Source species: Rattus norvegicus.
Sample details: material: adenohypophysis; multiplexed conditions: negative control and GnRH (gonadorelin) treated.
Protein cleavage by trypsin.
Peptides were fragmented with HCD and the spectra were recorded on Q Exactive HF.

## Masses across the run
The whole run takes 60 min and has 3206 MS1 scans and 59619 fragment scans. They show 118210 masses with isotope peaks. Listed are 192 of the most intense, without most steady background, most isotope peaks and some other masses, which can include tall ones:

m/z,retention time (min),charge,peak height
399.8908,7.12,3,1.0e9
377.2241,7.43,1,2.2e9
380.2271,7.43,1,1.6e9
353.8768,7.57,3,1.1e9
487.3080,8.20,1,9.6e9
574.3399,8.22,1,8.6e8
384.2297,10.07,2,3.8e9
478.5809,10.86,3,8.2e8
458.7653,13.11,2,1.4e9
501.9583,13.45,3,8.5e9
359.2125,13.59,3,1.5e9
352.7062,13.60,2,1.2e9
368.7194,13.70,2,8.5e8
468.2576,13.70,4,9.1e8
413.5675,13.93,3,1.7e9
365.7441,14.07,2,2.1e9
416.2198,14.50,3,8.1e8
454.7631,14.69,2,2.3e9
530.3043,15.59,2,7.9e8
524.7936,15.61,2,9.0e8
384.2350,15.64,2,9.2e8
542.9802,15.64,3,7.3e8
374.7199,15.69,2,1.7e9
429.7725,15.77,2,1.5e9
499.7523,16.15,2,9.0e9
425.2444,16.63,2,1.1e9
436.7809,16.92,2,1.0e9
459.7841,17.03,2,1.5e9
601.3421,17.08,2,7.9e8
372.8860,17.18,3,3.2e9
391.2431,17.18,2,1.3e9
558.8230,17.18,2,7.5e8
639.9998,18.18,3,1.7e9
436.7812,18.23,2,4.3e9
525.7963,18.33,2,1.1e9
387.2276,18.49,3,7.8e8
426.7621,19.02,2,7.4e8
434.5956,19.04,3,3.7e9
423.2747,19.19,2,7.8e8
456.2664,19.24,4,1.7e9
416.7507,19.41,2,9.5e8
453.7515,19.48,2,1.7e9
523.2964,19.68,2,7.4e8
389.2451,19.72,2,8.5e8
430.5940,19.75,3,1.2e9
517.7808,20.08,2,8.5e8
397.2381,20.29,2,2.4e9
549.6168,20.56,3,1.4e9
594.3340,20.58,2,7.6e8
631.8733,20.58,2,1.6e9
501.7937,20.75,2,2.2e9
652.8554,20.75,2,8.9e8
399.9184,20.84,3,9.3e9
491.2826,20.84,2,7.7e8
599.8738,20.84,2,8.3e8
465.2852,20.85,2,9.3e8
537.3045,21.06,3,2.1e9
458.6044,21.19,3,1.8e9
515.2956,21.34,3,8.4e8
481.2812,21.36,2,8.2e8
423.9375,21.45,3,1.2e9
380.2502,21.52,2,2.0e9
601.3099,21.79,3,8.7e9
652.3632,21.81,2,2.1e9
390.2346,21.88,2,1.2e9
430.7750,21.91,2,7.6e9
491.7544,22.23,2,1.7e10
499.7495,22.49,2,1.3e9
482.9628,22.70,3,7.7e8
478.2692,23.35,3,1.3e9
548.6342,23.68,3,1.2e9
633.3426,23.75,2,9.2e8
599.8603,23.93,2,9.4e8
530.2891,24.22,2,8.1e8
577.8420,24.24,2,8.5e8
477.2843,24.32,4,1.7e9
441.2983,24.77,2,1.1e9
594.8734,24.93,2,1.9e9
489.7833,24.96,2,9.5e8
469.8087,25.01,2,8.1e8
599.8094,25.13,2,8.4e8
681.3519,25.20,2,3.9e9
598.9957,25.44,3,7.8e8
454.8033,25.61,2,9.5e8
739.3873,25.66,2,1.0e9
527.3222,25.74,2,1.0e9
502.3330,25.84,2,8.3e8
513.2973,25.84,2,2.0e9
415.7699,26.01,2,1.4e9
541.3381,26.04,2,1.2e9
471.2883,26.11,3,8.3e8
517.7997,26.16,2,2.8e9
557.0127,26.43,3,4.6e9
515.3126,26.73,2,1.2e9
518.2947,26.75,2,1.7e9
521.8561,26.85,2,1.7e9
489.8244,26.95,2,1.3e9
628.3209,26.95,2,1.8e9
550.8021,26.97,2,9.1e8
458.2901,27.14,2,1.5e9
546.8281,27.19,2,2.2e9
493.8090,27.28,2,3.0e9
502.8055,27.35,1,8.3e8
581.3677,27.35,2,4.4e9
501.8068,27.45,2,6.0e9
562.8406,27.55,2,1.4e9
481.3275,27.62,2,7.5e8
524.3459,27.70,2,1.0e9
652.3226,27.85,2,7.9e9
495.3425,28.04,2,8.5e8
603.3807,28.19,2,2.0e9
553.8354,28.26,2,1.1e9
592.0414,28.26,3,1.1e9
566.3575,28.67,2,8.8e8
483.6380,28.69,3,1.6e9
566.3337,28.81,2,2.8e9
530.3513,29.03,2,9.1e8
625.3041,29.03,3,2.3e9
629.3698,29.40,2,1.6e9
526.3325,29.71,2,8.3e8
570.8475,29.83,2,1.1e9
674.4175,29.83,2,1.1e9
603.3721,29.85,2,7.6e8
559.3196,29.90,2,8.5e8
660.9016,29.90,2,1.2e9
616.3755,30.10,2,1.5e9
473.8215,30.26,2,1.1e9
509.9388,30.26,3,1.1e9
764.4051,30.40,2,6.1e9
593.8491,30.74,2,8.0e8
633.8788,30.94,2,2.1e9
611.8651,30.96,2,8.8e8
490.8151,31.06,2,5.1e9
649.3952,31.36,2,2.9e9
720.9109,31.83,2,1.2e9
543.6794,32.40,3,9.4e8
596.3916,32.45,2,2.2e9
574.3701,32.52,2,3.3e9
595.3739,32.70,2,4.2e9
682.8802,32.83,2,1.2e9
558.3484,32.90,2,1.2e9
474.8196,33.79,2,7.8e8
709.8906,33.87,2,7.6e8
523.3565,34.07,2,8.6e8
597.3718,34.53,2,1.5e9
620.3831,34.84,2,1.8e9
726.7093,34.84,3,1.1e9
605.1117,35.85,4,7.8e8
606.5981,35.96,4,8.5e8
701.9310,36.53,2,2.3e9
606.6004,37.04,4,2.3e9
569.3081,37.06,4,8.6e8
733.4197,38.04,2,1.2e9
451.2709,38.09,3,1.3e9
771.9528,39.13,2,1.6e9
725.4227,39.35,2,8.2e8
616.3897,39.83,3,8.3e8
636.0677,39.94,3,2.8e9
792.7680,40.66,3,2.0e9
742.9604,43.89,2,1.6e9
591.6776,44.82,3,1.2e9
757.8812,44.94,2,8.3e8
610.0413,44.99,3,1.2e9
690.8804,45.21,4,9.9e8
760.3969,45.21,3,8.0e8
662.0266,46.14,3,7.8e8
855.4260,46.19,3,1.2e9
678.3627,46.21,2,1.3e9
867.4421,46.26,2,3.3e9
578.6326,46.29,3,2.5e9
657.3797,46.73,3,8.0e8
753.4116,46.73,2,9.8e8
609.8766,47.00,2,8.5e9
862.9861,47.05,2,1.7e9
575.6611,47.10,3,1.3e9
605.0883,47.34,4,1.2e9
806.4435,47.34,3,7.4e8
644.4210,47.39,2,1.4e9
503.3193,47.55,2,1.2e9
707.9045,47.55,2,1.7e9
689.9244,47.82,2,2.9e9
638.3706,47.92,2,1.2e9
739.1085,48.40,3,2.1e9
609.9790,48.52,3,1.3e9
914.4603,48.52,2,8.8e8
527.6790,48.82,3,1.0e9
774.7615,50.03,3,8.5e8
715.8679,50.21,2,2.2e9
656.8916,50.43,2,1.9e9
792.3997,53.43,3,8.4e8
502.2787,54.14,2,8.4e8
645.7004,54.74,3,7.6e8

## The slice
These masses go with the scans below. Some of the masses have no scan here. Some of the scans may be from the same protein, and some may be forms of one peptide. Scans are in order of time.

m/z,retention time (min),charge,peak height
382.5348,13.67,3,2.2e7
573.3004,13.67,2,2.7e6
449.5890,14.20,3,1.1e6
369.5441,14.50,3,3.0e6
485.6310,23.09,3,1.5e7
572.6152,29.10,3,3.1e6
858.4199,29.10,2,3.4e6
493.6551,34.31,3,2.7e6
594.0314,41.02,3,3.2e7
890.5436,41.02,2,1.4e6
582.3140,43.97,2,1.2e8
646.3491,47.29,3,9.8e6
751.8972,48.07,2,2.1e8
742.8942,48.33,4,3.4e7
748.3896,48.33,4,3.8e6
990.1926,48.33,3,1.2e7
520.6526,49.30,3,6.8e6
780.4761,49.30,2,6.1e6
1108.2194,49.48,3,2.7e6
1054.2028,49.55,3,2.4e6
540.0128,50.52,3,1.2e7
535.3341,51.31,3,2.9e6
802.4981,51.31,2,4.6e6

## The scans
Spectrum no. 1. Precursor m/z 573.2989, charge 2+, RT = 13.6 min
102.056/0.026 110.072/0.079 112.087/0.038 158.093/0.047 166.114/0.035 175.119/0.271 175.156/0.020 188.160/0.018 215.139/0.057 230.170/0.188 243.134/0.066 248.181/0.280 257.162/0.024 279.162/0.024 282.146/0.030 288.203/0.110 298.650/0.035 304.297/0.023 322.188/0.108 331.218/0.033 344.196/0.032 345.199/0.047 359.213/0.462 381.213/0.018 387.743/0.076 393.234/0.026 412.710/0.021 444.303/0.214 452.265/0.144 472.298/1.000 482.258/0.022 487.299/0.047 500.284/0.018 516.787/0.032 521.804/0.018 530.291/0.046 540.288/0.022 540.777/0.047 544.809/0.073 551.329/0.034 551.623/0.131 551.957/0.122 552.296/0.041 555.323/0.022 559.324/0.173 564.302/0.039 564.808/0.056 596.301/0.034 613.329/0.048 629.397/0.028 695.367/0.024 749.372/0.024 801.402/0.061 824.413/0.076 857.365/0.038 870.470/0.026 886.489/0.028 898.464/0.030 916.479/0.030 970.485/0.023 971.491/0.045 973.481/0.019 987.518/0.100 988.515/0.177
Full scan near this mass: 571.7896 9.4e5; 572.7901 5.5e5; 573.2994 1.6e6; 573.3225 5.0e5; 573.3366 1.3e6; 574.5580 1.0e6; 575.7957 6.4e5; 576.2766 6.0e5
Peaks accounted for: 175.12 y(1), 322.19 y(2), 801.40 y(6), 345.20 b(1), 482.26 b(2), 596.30 b(3), 695.37 b(4), 824.41 b(5), 412.71 b(5)++, 158.09 y(1)-NH3, 102.06 E immonium, 110.07 H immonium, 112.09 R-NH3 immonium, 230.17 intact tag
Top candidate: [TMT6plex]-DHNVEFR (very strong)
From: Large ribosomal subunit protein uL22m (Mrpl22, P0C2C0)

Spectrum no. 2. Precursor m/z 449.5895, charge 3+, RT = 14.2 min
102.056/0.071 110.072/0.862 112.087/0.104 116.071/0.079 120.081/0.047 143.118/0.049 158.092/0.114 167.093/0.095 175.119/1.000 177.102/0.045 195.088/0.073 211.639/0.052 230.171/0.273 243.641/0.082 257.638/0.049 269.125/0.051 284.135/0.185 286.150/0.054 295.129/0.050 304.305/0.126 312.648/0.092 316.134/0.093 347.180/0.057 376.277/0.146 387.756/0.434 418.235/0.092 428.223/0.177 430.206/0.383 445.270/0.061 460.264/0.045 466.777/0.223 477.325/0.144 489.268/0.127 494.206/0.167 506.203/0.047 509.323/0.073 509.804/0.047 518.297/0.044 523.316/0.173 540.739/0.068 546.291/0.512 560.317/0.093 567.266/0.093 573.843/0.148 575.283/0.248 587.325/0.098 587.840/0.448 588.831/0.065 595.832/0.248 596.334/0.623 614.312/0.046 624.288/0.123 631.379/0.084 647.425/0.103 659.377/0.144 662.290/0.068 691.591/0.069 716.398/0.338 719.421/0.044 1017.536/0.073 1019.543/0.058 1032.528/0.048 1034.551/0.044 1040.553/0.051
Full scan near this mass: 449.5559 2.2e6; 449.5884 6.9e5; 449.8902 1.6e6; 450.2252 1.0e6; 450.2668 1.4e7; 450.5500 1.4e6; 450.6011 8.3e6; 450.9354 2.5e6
Peaks accounted for: 376.28 y(1), 477.33 y(2), 647.43 y(4), 257.64 b(2)++, 286.15 b(3)++, 102.06 E immonium, 110.07 H immonium, 230.17 intact tag
Top candidate: [TMT6plex]-M[Oxidation]HGEGLTK[TMT6plex] (strong)
From: ST8 alpha-N-acetyl-neuraminide alpha-2,8-sialyltransferase 3 (St8sia3, G3V8D0)
Likely also present: [TMT6plex]-MGAGLGHGM[Oxidation]DR [z=3] - 175.12 y(1), 418.24 b(2), 489.27 b(3), 494.21 y(4), 546.29 b(4), 659.38 b(5), 716.40 b(6)

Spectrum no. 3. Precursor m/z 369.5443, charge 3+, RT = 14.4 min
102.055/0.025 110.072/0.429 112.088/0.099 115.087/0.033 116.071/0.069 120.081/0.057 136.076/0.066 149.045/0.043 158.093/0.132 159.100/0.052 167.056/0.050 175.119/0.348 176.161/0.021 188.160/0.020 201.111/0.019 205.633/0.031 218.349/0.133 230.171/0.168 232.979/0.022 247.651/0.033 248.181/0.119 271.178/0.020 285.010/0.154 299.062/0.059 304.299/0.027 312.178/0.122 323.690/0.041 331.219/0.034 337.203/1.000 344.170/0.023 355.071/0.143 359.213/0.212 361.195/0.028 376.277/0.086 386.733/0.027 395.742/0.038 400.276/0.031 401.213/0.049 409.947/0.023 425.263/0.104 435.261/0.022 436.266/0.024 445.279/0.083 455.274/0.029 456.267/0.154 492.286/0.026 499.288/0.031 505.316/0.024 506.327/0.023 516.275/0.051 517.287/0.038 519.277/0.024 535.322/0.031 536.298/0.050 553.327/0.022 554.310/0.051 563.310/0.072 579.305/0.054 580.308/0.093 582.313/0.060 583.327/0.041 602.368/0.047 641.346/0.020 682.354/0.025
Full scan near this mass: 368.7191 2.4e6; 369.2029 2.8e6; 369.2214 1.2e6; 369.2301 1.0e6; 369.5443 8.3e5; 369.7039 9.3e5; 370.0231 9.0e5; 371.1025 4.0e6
Peaks accounted for: 175.12 y(1), 312.18 y(2), 425.26 y(3), 554.31 y(4), 359.21 b(1), 456.27 b(2), 682.35 b(4), 158.09 y(1)-NH3, 536.30 y(4)-H2O, 331.22 a(1), 102.06 E immonium, 110.07 H immonium, 112.09 R-NH3 immonium, 230.17 intact tag
Top candidate: [TMT6plex]-EPPEIHR (very strong)
From: FERM domain containing 5 (Frmd5, A0ABK0LPZ1)

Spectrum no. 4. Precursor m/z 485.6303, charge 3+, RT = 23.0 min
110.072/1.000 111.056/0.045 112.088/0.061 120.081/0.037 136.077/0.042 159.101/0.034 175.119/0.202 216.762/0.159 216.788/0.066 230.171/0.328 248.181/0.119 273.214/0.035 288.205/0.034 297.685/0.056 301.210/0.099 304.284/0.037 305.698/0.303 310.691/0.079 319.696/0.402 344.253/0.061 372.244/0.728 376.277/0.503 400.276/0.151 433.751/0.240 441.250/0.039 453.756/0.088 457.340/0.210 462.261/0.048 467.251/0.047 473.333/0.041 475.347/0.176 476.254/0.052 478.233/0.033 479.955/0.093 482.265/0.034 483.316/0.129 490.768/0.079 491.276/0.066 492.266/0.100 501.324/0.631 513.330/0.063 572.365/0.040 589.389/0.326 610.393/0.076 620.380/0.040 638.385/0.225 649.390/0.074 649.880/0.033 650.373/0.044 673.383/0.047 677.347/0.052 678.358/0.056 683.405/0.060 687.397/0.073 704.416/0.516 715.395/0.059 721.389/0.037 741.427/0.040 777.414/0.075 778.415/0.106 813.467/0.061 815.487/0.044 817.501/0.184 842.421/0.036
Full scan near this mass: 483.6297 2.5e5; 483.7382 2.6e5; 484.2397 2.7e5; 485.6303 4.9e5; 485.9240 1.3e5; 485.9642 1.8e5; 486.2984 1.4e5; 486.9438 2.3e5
Peaks accounted for: 376.28 y(1), 475.35 y(2), 589.39 y(3), 704.42 y(4), 817.50 y(5), 301.21 b(1), 400.28 b(2), 501.32 b(3), 638.39 b(4), 319.70 b(4)++, 433.75 b(6)++, 572.37 y(3)-NH3, 687.40 y(4)-NH3, 483.32 b(3)-H2O, 620.38 b(4)-H2O, 310.69 b(4)-H2O++, 482.27 b(7)-NH3++, 273.21 a(1), 473.33 a(3), 610.39 a(4), 479.96 p-NH3+++, 110.07 H immonium, 230.17 intact tag
Top candidate: [TMT6plex]-AVTHLN[Deamidated]NVK[TMT6plex] (very strong)
From: Heterogeneous nuclear ribonucleoprotein L-like (Hnrnpll, A0ABK0M262)

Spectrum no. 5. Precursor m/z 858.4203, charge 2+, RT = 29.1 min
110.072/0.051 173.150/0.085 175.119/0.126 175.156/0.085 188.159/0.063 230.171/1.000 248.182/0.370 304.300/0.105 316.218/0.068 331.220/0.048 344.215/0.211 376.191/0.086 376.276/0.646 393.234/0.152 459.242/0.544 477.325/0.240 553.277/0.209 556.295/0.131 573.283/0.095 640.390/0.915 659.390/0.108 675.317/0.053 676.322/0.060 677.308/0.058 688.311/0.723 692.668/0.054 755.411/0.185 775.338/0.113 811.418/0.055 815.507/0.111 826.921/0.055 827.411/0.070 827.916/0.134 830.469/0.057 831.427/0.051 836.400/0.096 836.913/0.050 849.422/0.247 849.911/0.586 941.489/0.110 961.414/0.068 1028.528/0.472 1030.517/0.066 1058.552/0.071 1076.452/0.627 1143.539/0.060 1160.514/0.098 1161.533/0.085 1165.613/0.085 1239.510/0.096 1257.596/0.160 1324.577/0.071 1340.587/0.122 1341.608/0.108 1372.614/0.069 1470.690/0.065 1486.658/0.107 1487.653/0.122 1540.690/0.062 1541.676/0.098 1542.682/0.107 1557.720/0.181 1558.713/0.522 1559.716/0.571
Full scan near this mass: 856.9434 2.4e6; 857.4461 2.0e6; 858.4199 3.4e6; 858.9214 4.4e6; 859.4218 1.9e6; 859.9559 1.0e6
Peaks accounted for: 376.28 y(1), 477.33 y(2), 640.39 y(3), 755.41 y(4), 941.49 y(5), 1028.53 y(6), 1143.54 y(7), 1257.60 y(8), 1372.61 y(9), 344.22 b(1), 459.24 b(2), 573.28 b(3), 688.31 b(4), 775.34 b(5), 961.41 b(6), 1076.45 b(7), 1239.51 b(8), 316.22 a(1), 849.42 p-H2O++, 849.91 p-NH3++, 230.17 intact tag
Top candidate: [TMT6plex]-NDNDSWDYTK[TMT6plex] (very strong)
From: Heterogeneous nuclear ribonucleoprotein L-like (Hnrnpll, A0ABK0M262)

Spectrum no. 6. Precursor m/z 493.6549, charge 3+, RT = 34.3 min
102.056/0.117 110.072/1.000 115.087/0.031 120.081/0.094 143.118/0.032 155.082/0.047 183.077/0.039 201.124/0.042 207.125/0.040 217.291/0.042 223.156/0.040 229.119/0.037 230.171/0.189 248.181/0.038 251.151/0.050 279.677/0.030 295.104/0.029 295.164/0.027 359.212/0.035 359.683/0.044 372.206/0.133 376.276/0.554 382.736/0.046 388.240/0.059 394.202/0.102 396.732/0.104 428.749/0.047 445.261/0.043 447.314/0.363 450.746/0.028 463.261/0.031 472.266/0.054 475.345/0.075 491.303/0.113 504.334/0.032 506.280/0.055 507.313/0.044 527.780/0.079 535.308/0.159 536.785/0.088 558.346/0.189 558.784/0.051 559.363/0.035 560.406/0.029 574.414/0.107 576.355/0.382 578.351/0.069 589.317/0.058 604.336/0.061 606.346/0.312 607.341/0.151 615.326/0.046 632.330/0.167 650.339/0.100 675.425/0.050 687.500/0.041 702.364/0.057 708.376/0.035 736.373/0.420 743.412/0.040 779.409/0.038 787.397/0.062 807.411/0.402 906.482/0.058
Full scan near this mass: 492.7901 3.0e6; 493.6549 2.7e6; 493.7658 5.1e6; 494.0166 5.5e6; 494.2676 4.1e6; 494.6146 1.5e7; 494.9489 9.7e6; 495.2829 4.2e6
Peaks accounted for: 376.28 y(1), 475.35 y(2), 574.41 y(3), 687.50 y(4), 445.26 b(2), 558.35 b(3), 396.73 b(5)++, 110.07 H immonium, 230.17 intact tag
Top candidate: [TMT6plex]-SQIPHIVVK[TMT6plex] (very strong)
From: Mediator of RNA polymerase II transcription subunit 17 (Med17, D4ABU0)

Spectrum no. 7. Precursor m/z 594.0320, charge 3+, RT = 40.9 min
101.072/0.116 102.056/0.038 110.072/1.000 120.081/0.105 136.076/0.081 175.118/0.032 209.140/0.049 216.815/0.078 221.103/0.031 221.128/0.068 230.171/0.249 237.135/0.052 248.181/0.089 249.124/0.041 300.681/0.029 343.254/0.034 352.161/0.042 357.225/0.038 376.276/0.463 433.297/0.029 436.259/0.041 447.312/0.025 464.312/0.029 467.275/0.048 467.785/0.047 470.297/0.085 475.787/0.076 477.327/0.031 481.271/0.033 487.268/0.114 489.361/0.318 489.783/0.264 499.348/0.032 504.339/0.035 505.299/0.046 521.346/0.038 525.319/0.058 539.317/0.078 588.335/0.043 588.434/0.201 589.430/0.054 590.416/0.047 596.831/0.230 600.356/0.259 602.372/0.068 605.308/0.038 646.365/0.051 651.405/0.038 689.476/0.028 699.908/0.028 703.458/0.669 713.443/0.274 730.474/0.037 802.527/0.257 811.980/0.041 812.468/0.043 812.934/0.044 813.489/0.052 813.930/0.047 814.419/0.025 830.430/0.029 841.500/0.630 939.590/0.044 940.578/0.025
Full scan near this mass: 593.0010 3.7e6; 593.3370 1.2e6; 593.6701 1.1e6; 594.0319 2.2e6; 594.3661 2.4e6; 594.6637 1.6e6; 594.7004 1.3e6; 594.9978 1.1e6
Peaks accounted for: 376.28 y(1), 489.36 y(2), 588.43 y(3), 703.46 y(4), 802.53 y(5), 939.59 y(6), 470.30 y(6)++, 487.27 b(2), 600.36 b(3), 713.44 b(4), 841.50 b(5), 489.78 b(6)++, 539.32 b(7)++, 596.83 b(8)++, 646.37 b(9)++, 525.32 y(7)-H2O++, 481.27 b(6)-NH3++, 209.14 HV-CO internal, 237.14 HV internal, 352.16 HVD internal, 101.07 Q immonium, 102.06 E immonium, 110.07 H immonium, 230.17 intact tag
Top candidate: [TMT6plex]-QEILQHVDVIK[TMT6plex] (very strong)
From: ST8 alpha-N-acetyl-neuraminide alpha-2,8-sialyltransferase 3 (St8sia3, G3V8D0)

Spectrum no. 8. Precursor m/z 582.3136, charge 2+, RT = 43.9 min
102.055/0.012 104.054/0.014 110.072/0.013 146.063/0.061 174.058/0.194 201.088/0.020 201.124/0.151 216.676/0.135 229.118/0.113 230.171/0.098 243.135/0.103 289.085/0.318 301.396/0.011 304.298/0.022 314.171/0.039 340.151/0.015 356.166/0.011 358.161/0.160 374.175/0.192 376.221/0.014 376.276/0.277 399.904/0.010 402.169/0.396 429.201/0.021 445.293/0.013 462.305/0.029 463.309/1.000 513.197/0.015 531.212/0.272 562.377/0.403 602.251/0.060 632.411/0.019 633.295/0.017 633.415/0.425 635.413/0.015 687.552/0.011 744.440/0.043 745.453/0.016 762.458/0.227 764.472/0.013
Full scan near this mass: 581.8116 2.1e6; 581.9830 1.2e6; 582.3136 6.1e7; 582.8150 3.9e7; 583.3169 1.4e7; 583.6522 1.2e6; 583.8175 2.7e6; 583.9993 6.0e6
Peaks accounted for: 376.28 y(1), 463.31 y(2), 562.38 y(3), 633.42 y(4), 762.46 y(5), 174.06 b(1), 289.09 b(2), 402.17 b(3), 531.21 b(4), 602.25 b(5), 445.29 y(2)-H2O, 744.44 y(5)-H2O, 513.20 b(4)-H2O, 146.06 a(1), 374.18 a(3), 201.09 EA internal, 201.12 DL-CO internal, 229.12 DL internal, 243.14 LE internal, 314.17 LEA internal, 340.15 DLE-H2O internal, 358.16 DLE internal, 429.20 DLEA internal, 102.06 E immonium, 104.05 M immonium, 230.17 intact tag
Top candidate: [Acetyl]-MDLEAVSK[TMT6plex] (very strong)
From: Phosphoacetylglucosamine mutase (Pgm3, A6I1U8)

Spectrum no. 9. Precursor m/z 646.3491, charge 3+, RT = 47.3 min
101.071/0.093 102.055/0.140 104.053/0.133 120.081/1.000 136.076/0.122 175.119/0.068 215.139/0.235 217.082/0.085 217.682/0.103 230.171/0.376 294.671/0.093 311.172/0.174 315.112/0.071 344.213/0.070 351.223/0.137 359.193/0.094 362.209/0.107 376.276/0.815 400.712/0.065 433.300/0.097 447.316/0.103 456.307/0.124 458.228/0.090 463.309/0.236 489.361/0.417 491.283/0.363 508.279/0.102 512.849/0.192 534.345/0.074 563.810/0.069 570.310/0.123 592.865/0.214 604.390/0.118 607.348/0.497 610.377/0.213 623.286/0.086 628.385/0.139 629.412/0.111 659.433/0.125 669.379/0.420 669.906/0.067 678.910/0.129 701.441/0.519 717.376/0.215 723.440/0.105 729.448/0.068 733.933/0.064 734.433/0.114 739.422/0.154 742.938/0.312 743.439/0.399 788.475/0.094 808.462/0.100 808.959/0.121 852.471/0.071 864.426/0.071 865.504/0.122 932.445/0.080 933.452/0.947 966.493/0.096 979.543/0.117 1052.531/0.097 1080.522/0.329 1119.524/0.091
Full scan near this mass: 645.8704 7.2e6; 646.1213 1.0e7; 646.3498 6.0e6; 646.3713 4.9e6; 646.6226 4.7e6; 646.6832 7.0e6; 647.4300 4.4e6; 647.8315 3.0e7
Peaks accounted for: 376.28 y(1), 489.36 y(2), 604.39 y(3), 701.44 y(4), 351.22 y(4)++, 508.28 b(2), 607.35 b(3), 864.43 b(5), 1119.52 b(8)-H2O, 315.11 PC[Carbamidomethyl]G internal, 102.06 E immonium, 104.05 M immonium, 120.08 F immonium, 230.17 intact tag
Top candidate: [TMT6plex]-MFVPC[Carbamidomethyl]GESVPDLK[TMT6plex] (very strong)
From: Proteasome assembly chaperone 2 (Tnfsf5ip1_predicted, A6IXV8)

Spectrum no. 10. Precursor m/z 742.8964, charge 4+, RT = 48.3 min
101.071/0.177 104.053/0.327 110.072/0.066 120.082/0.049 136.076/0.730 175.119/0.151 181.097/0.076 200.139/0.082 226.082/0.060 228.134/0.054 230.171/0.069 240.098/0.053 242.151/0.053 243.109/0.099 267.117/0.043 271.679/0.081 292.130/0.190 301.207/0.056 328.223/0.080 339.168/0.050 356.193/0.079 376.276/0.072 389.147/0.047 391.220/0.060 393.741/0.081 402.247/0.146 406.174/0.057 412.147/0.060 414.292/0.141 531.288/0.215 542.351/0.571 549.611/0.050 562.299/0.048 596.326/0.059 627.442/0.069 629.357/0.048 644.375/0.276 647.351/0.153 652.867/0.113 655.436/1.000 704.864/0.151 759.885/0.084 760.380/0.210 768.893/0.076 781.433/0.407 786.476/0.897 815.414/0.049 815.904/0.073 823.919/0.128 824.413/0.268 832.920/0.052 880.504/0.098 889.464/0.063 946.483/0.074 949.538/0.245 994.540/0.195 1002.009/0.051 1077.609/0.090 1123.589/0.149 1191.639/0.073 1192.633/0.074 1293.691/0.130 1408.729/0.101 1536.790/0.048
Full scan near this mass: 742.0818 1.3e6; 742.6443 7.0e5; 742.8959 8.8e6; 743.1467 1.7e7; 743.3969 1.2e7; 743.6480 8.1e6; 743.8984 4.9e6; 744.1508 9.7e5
Peaks accounted for: 175.12 y(1), 402.25 y(3), 531.29 y(4), 644.38 y(5), 781.43 y(6), 391.22 y(6)++, 880.50 y(7), 994.54 y(8), 1123.59 y(9), 562.30 y(9)++, 1293.69 y(11), 647.35 y(11)++, 1408.73 y(12), 704.86 y(12)++, 1536.79 y(13), 768.89 y(13)++, 832.92 y(14)++, 889.46 y(15)++, 946.48 y(16)++, 301.21 b(1), 414.29 b(2), 542.35 b(3), 655.44 b(4), 786.48 b(5), 949.54 b(6), 1077.61 b(7), 1191.64 b(8), 759.89 y(13)-H2O++, 760.38 y(13)-NH3++, 823.92 y(14)-H2O++, 824.41 y(14)-NH3++, 1002.01 y(17)-NH3++, 627.44 a(4), 200.14 NL-CO internal, 228.13 NL internal, 242.15 IQ internal, 243.11 QN internal, 292.13 YQ internal, 356.19 QNL internal, 406.17 YQN internal, 101.07 Q immonium, 104.05 M immonium, 110.07 H immonium, 136.08 Y immonium, 230.17 intact tag, 1192.63 b(8) M+1
Top candidate: [TMT6plex]-AIQIMYQNLQQDGLENVHLEQVR (very strong)
From: Carboxypeptidase Q (Cpq, Q6IRK9)

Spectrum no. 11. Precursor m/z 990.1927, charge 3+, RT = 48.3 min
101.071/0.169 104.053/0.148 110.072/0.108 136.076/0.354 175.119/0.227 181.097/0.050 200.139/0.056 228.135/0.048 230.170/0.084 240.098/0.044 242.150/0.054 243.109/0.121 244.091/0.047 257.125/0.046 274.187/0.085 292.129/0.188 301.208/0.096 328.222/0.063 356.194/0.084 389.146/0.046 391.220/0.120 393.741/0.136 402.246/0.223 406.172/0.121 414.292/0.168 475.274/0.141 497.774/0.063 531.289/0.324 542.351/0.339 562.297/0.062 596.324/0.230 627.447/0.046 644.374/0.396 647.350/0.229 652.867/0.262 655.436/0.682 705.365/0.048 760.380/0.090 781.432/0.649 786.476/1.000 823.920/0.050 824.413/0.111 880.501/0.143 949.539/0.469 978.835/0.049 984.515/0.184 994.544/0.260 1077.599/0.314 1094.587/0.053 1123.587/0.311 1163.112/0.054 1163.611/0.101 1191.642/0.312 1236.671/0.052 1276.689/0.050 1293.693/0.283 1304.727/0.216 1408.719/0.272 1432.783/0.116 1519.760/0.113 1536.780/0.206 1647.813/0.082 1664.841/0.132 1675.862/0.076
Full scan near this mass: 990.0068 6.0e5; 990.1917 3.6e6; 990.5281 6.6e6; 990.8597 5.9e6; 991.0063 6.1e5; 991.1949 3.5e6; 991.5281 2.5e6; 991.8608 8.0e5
The same neutral mass as scan 10, at another charge and at about the same time. The peaks in common include scan 10's y(7), y(8), y(9), y(9)++, y(11), y(11)++, y(12) and y(13).
Peaks accounted for: 175.12 y(1), 274.19 y(2), 402.25 y(3), 531.29 y(4), 644.37 y(5), 781.43 y(6), 391.22 y(6)++, 880.50 y(7), 994.54 y(8), 497.77 y(8)++, 1123.59 y(9), 562.30 y(9)++, 1236.67 y(10), 1293.69 y(11), 647.35 y(11)++, 1408.72 y(12), 1536.78 y(13), 1664.84 y(14), 301.21 b(1), 414.29 b(2), 542.35 b(3), 655.44 b(4), 786.48 b(5), 949.54 b(6), 1077.60 b(7), 1191.64 b(8), 1304.73 b(9), 1432.78 b(10), 1675.86 b(12), 1519.76 y(13)-NH3, 760.38 y(13)-NH3++, 1647.81 y(14)-NH3, 823.92 y(14)-H2O++, 824.41 y(14)-NH3++, 984.52 p-NH3+++, 200.14 NL-CO internal, 228.14 NL internal, 242.15 IQ internal, 243.11 QN internal, 244.09 QD internal, 257.13 QQ internal, 292.13 YQ internal, 356.19 QNL internal, 406.17 YQN internal, 101.07 Q immonium, 104.05 M immonium, 110.07 H immonium, 136.08 Y immonium, 230.17 intact tag
Top candidate: [TMT6plex]-AIQIMYQNLQQDGLENVHLEQVR (very strong)
From: Carboxypeptidase Q (Cpq, Q6IRK9)

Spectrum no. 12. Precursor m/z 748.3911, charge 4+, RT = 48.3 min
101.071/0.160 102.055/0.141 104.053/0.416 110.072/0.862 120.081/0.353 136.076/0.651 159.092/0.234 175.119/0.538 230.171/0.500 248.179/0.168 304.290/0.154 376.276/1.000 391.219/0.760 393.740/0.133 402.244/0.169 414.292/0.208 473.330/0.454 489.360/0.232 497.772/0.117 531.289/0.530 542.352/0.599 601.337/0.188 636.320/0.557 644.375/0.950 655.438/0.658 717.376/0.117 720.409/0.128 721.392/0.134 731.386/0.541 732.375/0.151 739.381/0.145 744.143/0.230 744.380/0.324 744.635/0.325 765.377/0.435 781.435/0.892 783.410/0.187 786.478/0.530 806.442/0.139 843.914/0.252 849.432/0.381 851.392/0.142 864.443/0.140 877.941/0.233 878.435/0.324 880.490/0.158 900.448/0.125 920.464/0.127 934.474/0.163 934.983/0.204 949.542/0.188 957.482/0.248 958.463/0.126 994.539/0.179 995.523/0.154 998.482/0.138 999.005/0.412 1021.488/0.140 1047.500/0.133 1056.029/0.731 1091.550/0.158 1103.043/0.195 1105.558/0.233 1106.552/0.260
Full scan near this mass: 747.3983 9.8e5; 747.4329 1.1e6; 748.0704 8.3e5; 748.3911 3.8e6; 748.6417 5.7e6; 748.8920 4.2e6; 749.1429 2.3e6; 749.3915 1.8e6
Relative to scan 10, the neutral mass is about 21.98 Da heavier. Recurring here: scan 10's y(1), y(3), y(4), y(5), y(6), y(6)++, y(7) and y(8). Moved by the same mass, divided by the ion's charge: that scan's y(14)++ to 843.91, y(15)++ to 900.45, y(16)++ to 957.48.
Peaks accounted for: 175.12 y(1), 402.24 y(3), 531.29 y(4), 644.38 y(5), 781.44 y(6), 391.22 y(6)++, 880.49 y(7), 994.54 y(8), 497.77 y(8)++, 843.91 y(14)++, 900.45 y(15)++, 957.48 y(16)++, 1021.49 y(17)++, 1103.04 y(18)++, 414.29 b(2), 542.35 b(3), 655.44 b(4), 786.48 b(5), 949.54 b(6), 1105.56 y(9)-H2O, 1106.55 y(9)-NH3, 744.14 p-NH3++++, 101.07 Q immonium, 102.06 E immonium, 104.05 M immonium, 110.07 H immonium, 136.08 Y immonium, 230.17 intact tag
Top candidate: [TMT6plex]-AIQIMYQNLQQDGLENVHLEQVR plus a sodium ion in place of a proton (+21.982 Da), site not determined (strong)
From: Carboxypeptidase Q (Cpq, Q6IRK9)

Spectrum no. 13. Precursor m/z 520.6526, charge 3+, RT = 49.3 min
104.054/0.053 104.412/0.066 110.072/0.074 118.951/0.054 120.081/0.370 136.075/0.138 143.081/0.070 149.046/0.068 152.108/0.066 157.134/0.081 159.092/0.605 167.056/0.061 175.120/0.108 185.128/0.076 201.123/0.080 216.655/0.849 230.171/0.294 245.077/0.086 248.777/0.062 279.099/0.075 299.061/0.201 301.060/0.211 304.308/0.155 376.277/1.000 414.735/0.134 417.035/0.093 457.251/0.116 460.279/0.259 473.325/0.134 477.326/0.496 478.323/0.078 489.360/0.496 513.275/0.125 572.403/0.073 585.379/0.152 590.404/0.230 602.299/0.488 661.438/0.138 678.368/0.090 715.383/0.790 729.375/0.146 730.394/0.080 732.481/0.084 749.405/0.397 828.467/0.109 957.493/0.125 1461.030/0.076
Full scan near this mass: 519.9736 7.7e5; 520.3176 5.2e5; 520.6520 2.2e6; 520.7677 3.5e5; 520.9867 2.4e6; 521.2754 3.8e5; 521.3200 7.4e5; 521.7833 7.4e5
Peaks accounted for: 376.28 y(1), 477.33 y(2), 590.40 y(3), 661.44 y(4), 732.48 y(5), 602.30 b(4), 715.38 b(5), 828.47 b(6), 572.40 y(3)-H2O, 230.17 intact tag
Top candidate: [TMT6plex]-GEADILAALTK[TMT6plex] (very strong)
From: Tripartite motif-containing protein 26 (Trim26, P62603)

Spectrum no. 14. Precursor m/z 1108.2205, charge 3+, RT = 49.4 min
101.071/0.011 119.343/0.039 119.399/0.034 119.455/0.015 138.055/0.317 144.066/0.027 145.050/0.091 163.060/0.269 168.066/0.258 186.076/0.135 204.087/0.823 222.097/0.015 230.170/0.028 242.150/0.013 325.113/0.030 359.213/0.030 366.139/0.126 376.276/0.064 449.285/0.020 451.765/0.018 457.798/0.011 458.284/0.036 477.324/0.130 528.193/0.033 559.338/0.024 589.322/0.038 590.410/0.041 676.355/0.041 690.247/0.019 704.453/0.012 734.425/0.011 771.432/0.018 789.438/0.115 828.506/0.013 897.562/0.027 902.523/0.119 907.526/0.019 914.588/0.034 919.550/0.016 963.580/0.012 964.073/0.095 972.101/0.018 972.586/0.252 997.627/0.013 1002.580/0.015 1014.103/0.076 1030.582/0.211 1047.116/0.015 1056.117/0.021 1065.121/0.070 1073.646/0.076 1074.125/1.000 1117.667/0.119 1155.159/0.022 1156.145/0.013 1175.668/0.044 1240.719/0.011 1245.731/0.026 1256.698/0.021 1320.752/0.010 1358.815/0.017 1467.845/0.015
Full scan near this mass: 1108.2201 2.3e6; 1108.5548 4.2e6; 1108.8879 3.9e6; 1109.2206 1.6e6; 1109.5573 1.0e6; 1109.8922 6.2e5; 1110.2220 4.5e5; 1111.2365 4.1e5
Peaks accounted for: 376.28 y(1), 477.32 y(2), 590.41 y(3), 704.45 y(4), 914.59 y(6), 457.80 y(6)++, 359.21 b(1), 458.28 b(2), 589.32 b(3), 676.36 b(4), 789.44 b(5), 902.52 b(6), 1030.58 b(7), 1240.72 b(9), 1467.85 b(11), 897.56 y(6)-NH3, 449.29 y(6)-NH3++, 771.43 b(5)-H2O, 138.06 HexNAc fragment oxonium, 144.07 HexNAc fragment oxonium, 168.07 HexNAc-2H2O oxonium, 186.08 HexNAc-H2O oxonium, 204.09 HexNAc oxonium, 366.14 HexHexNAc oxonium, 528.19 Hex2HexNAc oxonium, 972.59 Y0++, 1074.13 Y1++, 1175.67 Y2++, 1256.70 Y3++, 242.15 LQ internal, 101.07 Q immonium, 230.17 intact tag
Top candidate: [TMT6plex]-EVMSLLQPLN[Glycan:HexNAc2Hex6]ITK[TMT6plex] (strong)
From: Carboxypeptidase Q (Cpq, Q6IRK9)

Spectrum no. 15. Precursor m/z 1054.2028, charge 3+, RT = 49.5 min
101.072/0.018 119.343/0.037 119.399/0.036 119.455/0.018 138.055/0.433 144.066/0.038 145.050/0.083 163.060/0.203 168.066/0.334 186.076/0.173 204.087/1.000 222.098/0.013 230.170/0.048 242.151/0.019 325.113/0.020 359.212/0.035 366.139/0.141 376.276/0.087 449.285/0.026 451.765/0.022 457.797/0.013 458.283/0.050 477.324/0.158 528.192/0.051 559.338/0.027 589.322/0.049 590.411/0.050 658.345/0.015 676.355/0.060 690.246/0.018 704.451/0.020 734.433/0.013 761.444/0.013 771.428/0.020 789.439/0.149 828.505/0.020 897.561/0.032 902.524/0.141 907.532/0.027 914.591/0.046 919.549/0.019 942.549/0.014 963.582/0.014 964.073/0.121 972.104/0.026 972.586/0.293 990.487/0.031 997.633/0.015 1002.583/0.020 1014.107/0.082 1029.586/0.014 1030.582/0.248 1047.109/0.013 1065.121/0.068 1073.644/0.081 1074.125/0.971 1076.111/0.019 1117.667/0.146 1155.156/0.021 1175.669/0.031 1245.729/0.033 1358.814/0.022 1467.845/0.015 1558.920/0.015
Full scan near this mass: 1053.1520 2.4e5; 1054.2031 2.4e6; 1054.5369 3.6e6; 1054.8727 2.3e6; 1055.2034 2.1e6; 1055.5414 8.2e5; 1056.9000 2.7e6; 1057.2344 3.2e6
Peaks accounted for: 376.28 y(1), 477.32 y(2), 590.41 y(3), 704.45 y(4), 914.59 y(6), 457.80 y(6)++, 359.21 b(1), 458.28 b(2), 589.32 b(3), 676.36 b(4), 789.44 b(5), 902.52 b(6), 1030.58 b(7), 1467.85 b(11), 897.56 y(6)-NH3, 449.29 y(6)-NH3++, 658.35 b(4)-H2O, 771.43 b(5)-H2O, 761.44 a(5), 1002.58 a(7), 138.06 HexNAc fragment oxonium, 144.07 HexNAc fragment oxonium, 168.07 HexNAc-2H2O oxonium, 186.08 HexNAc-H2O oxonium, 204.09 HexNAc oxonium, 366.14 HexHexNAc oxonium, 528.19 Hex2HexNAc oxonium, 972.59 Y0++, 1074.13 Y1++, 1175.67 Y2++, 242.15 LQ internal, 101.07 Q immonium, 230.17 intact tag
Top candidate: [TMT6plex]-EVMSLLQPLN[Glycan:HexNAc2Hex5]ITK[TMT6plex] (strong)
From: Carboxypeptidase Q (Cpq, Q6IRK9)

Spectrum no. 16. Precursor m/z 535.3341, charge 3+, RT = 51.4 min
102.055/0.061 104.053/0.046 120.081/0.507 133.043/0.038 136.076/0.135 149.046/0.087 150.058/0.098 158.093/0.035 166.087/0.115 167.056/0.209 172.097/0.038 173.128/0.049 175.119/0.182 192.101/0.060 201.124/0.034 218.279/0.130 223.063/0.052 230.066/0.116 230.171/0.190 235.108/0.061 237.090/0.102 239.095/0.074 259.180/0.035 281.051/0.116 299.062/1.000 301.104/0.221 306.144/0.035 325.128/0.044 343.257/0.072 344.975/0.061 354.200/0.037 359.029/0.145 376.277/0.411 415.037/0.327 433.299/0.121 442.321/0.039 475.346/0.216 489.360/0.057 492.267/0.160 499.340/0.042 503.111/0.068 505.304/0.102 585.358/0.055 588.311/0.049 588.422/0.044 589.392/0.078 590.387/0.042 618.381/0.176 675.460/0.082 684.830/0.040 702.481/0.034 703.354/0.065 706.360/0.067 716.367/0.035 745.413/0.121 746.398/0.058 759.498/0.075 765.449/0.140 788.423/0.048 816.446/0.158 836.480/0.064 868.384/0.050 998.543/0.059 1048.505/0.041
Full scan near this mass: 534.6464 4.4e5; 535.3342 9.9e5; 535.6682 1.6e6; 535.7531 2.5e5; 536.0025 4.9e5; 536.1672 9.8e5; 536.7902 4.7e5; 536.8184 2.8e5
Peaks accounted for: 376.28 y(1), 475.35 y(2), 588.42 y(3), 675.46 y(4), 343.26 b(1), 745.41 b(4), 816.45 b(5), 998.54 b(7)-H2O, 102.06 E immonium, 230.17 intact tag
Top candidate: [TMT6plex]-ISWEALSLVK[TMT6plex] (very strong)
From: Carboxypeptidase Q (Cpq, Q6IRK9)

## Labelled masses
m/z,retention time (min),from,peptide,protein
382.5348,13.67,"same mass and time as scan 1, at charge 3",[TMT6plex]-DHNVEFR,Mrpl22
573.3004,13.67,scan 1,[TMT6plex]-DHNVEFR,Mrpl22
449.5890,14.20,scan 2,[TMT6plex]-M[Oxidation]HGEGLTK[TMT6plex],St8sia3
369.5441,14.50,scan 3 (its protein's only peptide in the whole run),[TMT6plex]-EPPEIHR,Frmd5 (rests on one peptide)
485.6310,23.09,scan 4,[TMT6plex]-AVTHLN[Deamidated]NVK[TMT6plex],Hnrnpll
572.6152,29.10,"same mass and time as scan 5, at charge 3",[TMT6plex]-NDNDSWDYTK[TMT6plex],Hnrnpll
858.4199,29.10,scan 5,[TMT6plex]-NDNDSWDYTK[TMT6plex],Hnrnpll
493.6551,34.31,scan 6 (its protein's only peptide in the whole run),[TMT6plex]-SQIPHIVVK[TMT6plex],Med17 (rests on one peptide)
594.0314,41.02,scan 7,[TMT6plex]-QEILQHVDVIK[TMT6plex],St8sia3
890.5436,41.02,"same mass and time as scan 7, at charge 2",[TMT6plex]-QEILQHVDVIK[TMT6plex],St8sia3
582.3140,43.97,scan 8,[Acetyl]-MDLEAVSK[TMT6plex],Pgm3
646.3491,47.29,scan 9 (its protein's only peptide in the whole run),[TMT6plex]-MFVPC[Carbamidomethyl]GESVPDLK[TMT6plex],Proteasome assembly chaperone 2 (A6IXV8) (rests on one peptide)
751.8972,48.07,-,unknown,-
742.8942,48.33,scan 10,[TMT6plex]-AIQIMYQNLQQDGLENVHLEQVR,Cpq
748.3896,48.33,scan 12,"[TMT6plex]-AIQIMYQNLQQDGLENVHLEQVR and a sodium ion in place of a proton (+21.982 Da), position not fixed by the fragments",Cpq
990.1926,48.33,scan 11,[TMT6plex]-AIQIMYQNLQQDGLENVHLEQVR,Cpq
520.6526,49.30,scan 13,[TMT6plex]-GEADILAALTK[TMT6plex],Trim26
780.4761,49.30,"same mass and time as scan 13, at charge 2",[TMT6plex]-GEADILAALTK[TMT6plex],Trim26
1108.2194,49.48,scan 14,[TMT6plex]-EVMSLLQPLN[Glycan:HexNAc2Hex6]ITK[TMT6plex],Cpq
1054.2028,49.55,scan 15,[TMT6plex]-EVMSLLQPLN[Glycan:HexNAc2Hex5]ITK[TMT6plex],Cpq
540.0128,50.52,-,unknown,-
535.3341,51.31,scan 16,[TMT6plex]-ISWEALSLVK[TMT6plex],Cpq
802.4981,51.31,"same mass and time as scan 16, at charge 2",[TMT6plex]-ISWEALSLVK[TMT6plex],Cpq

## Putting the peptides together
- Scans 2 and 7: 2 peptides of ST8 alpha-N-acetyl-neuraminide alpha-2,8-sialyltransferase 3 (St8sia3, G3V8D0). These scans cover residues 102-112 and 366-373 of its 380 residues.
- Scans 4 and 5: 2 peptides of Heterogeneous nuclear ribonucleoprotein L-like (Hnrnpll, A0ABK0M262). These scans cover residues 301-310 and 437-445 of its 591 residues.
- Scans 10, 11, 12, 14, 15 and 16: 3 peptides of Carboxypeptidase Q (Cpq, Q6IRK9). These scans cover residues 87-109, 309-318 and 387-399 of its 472 residues.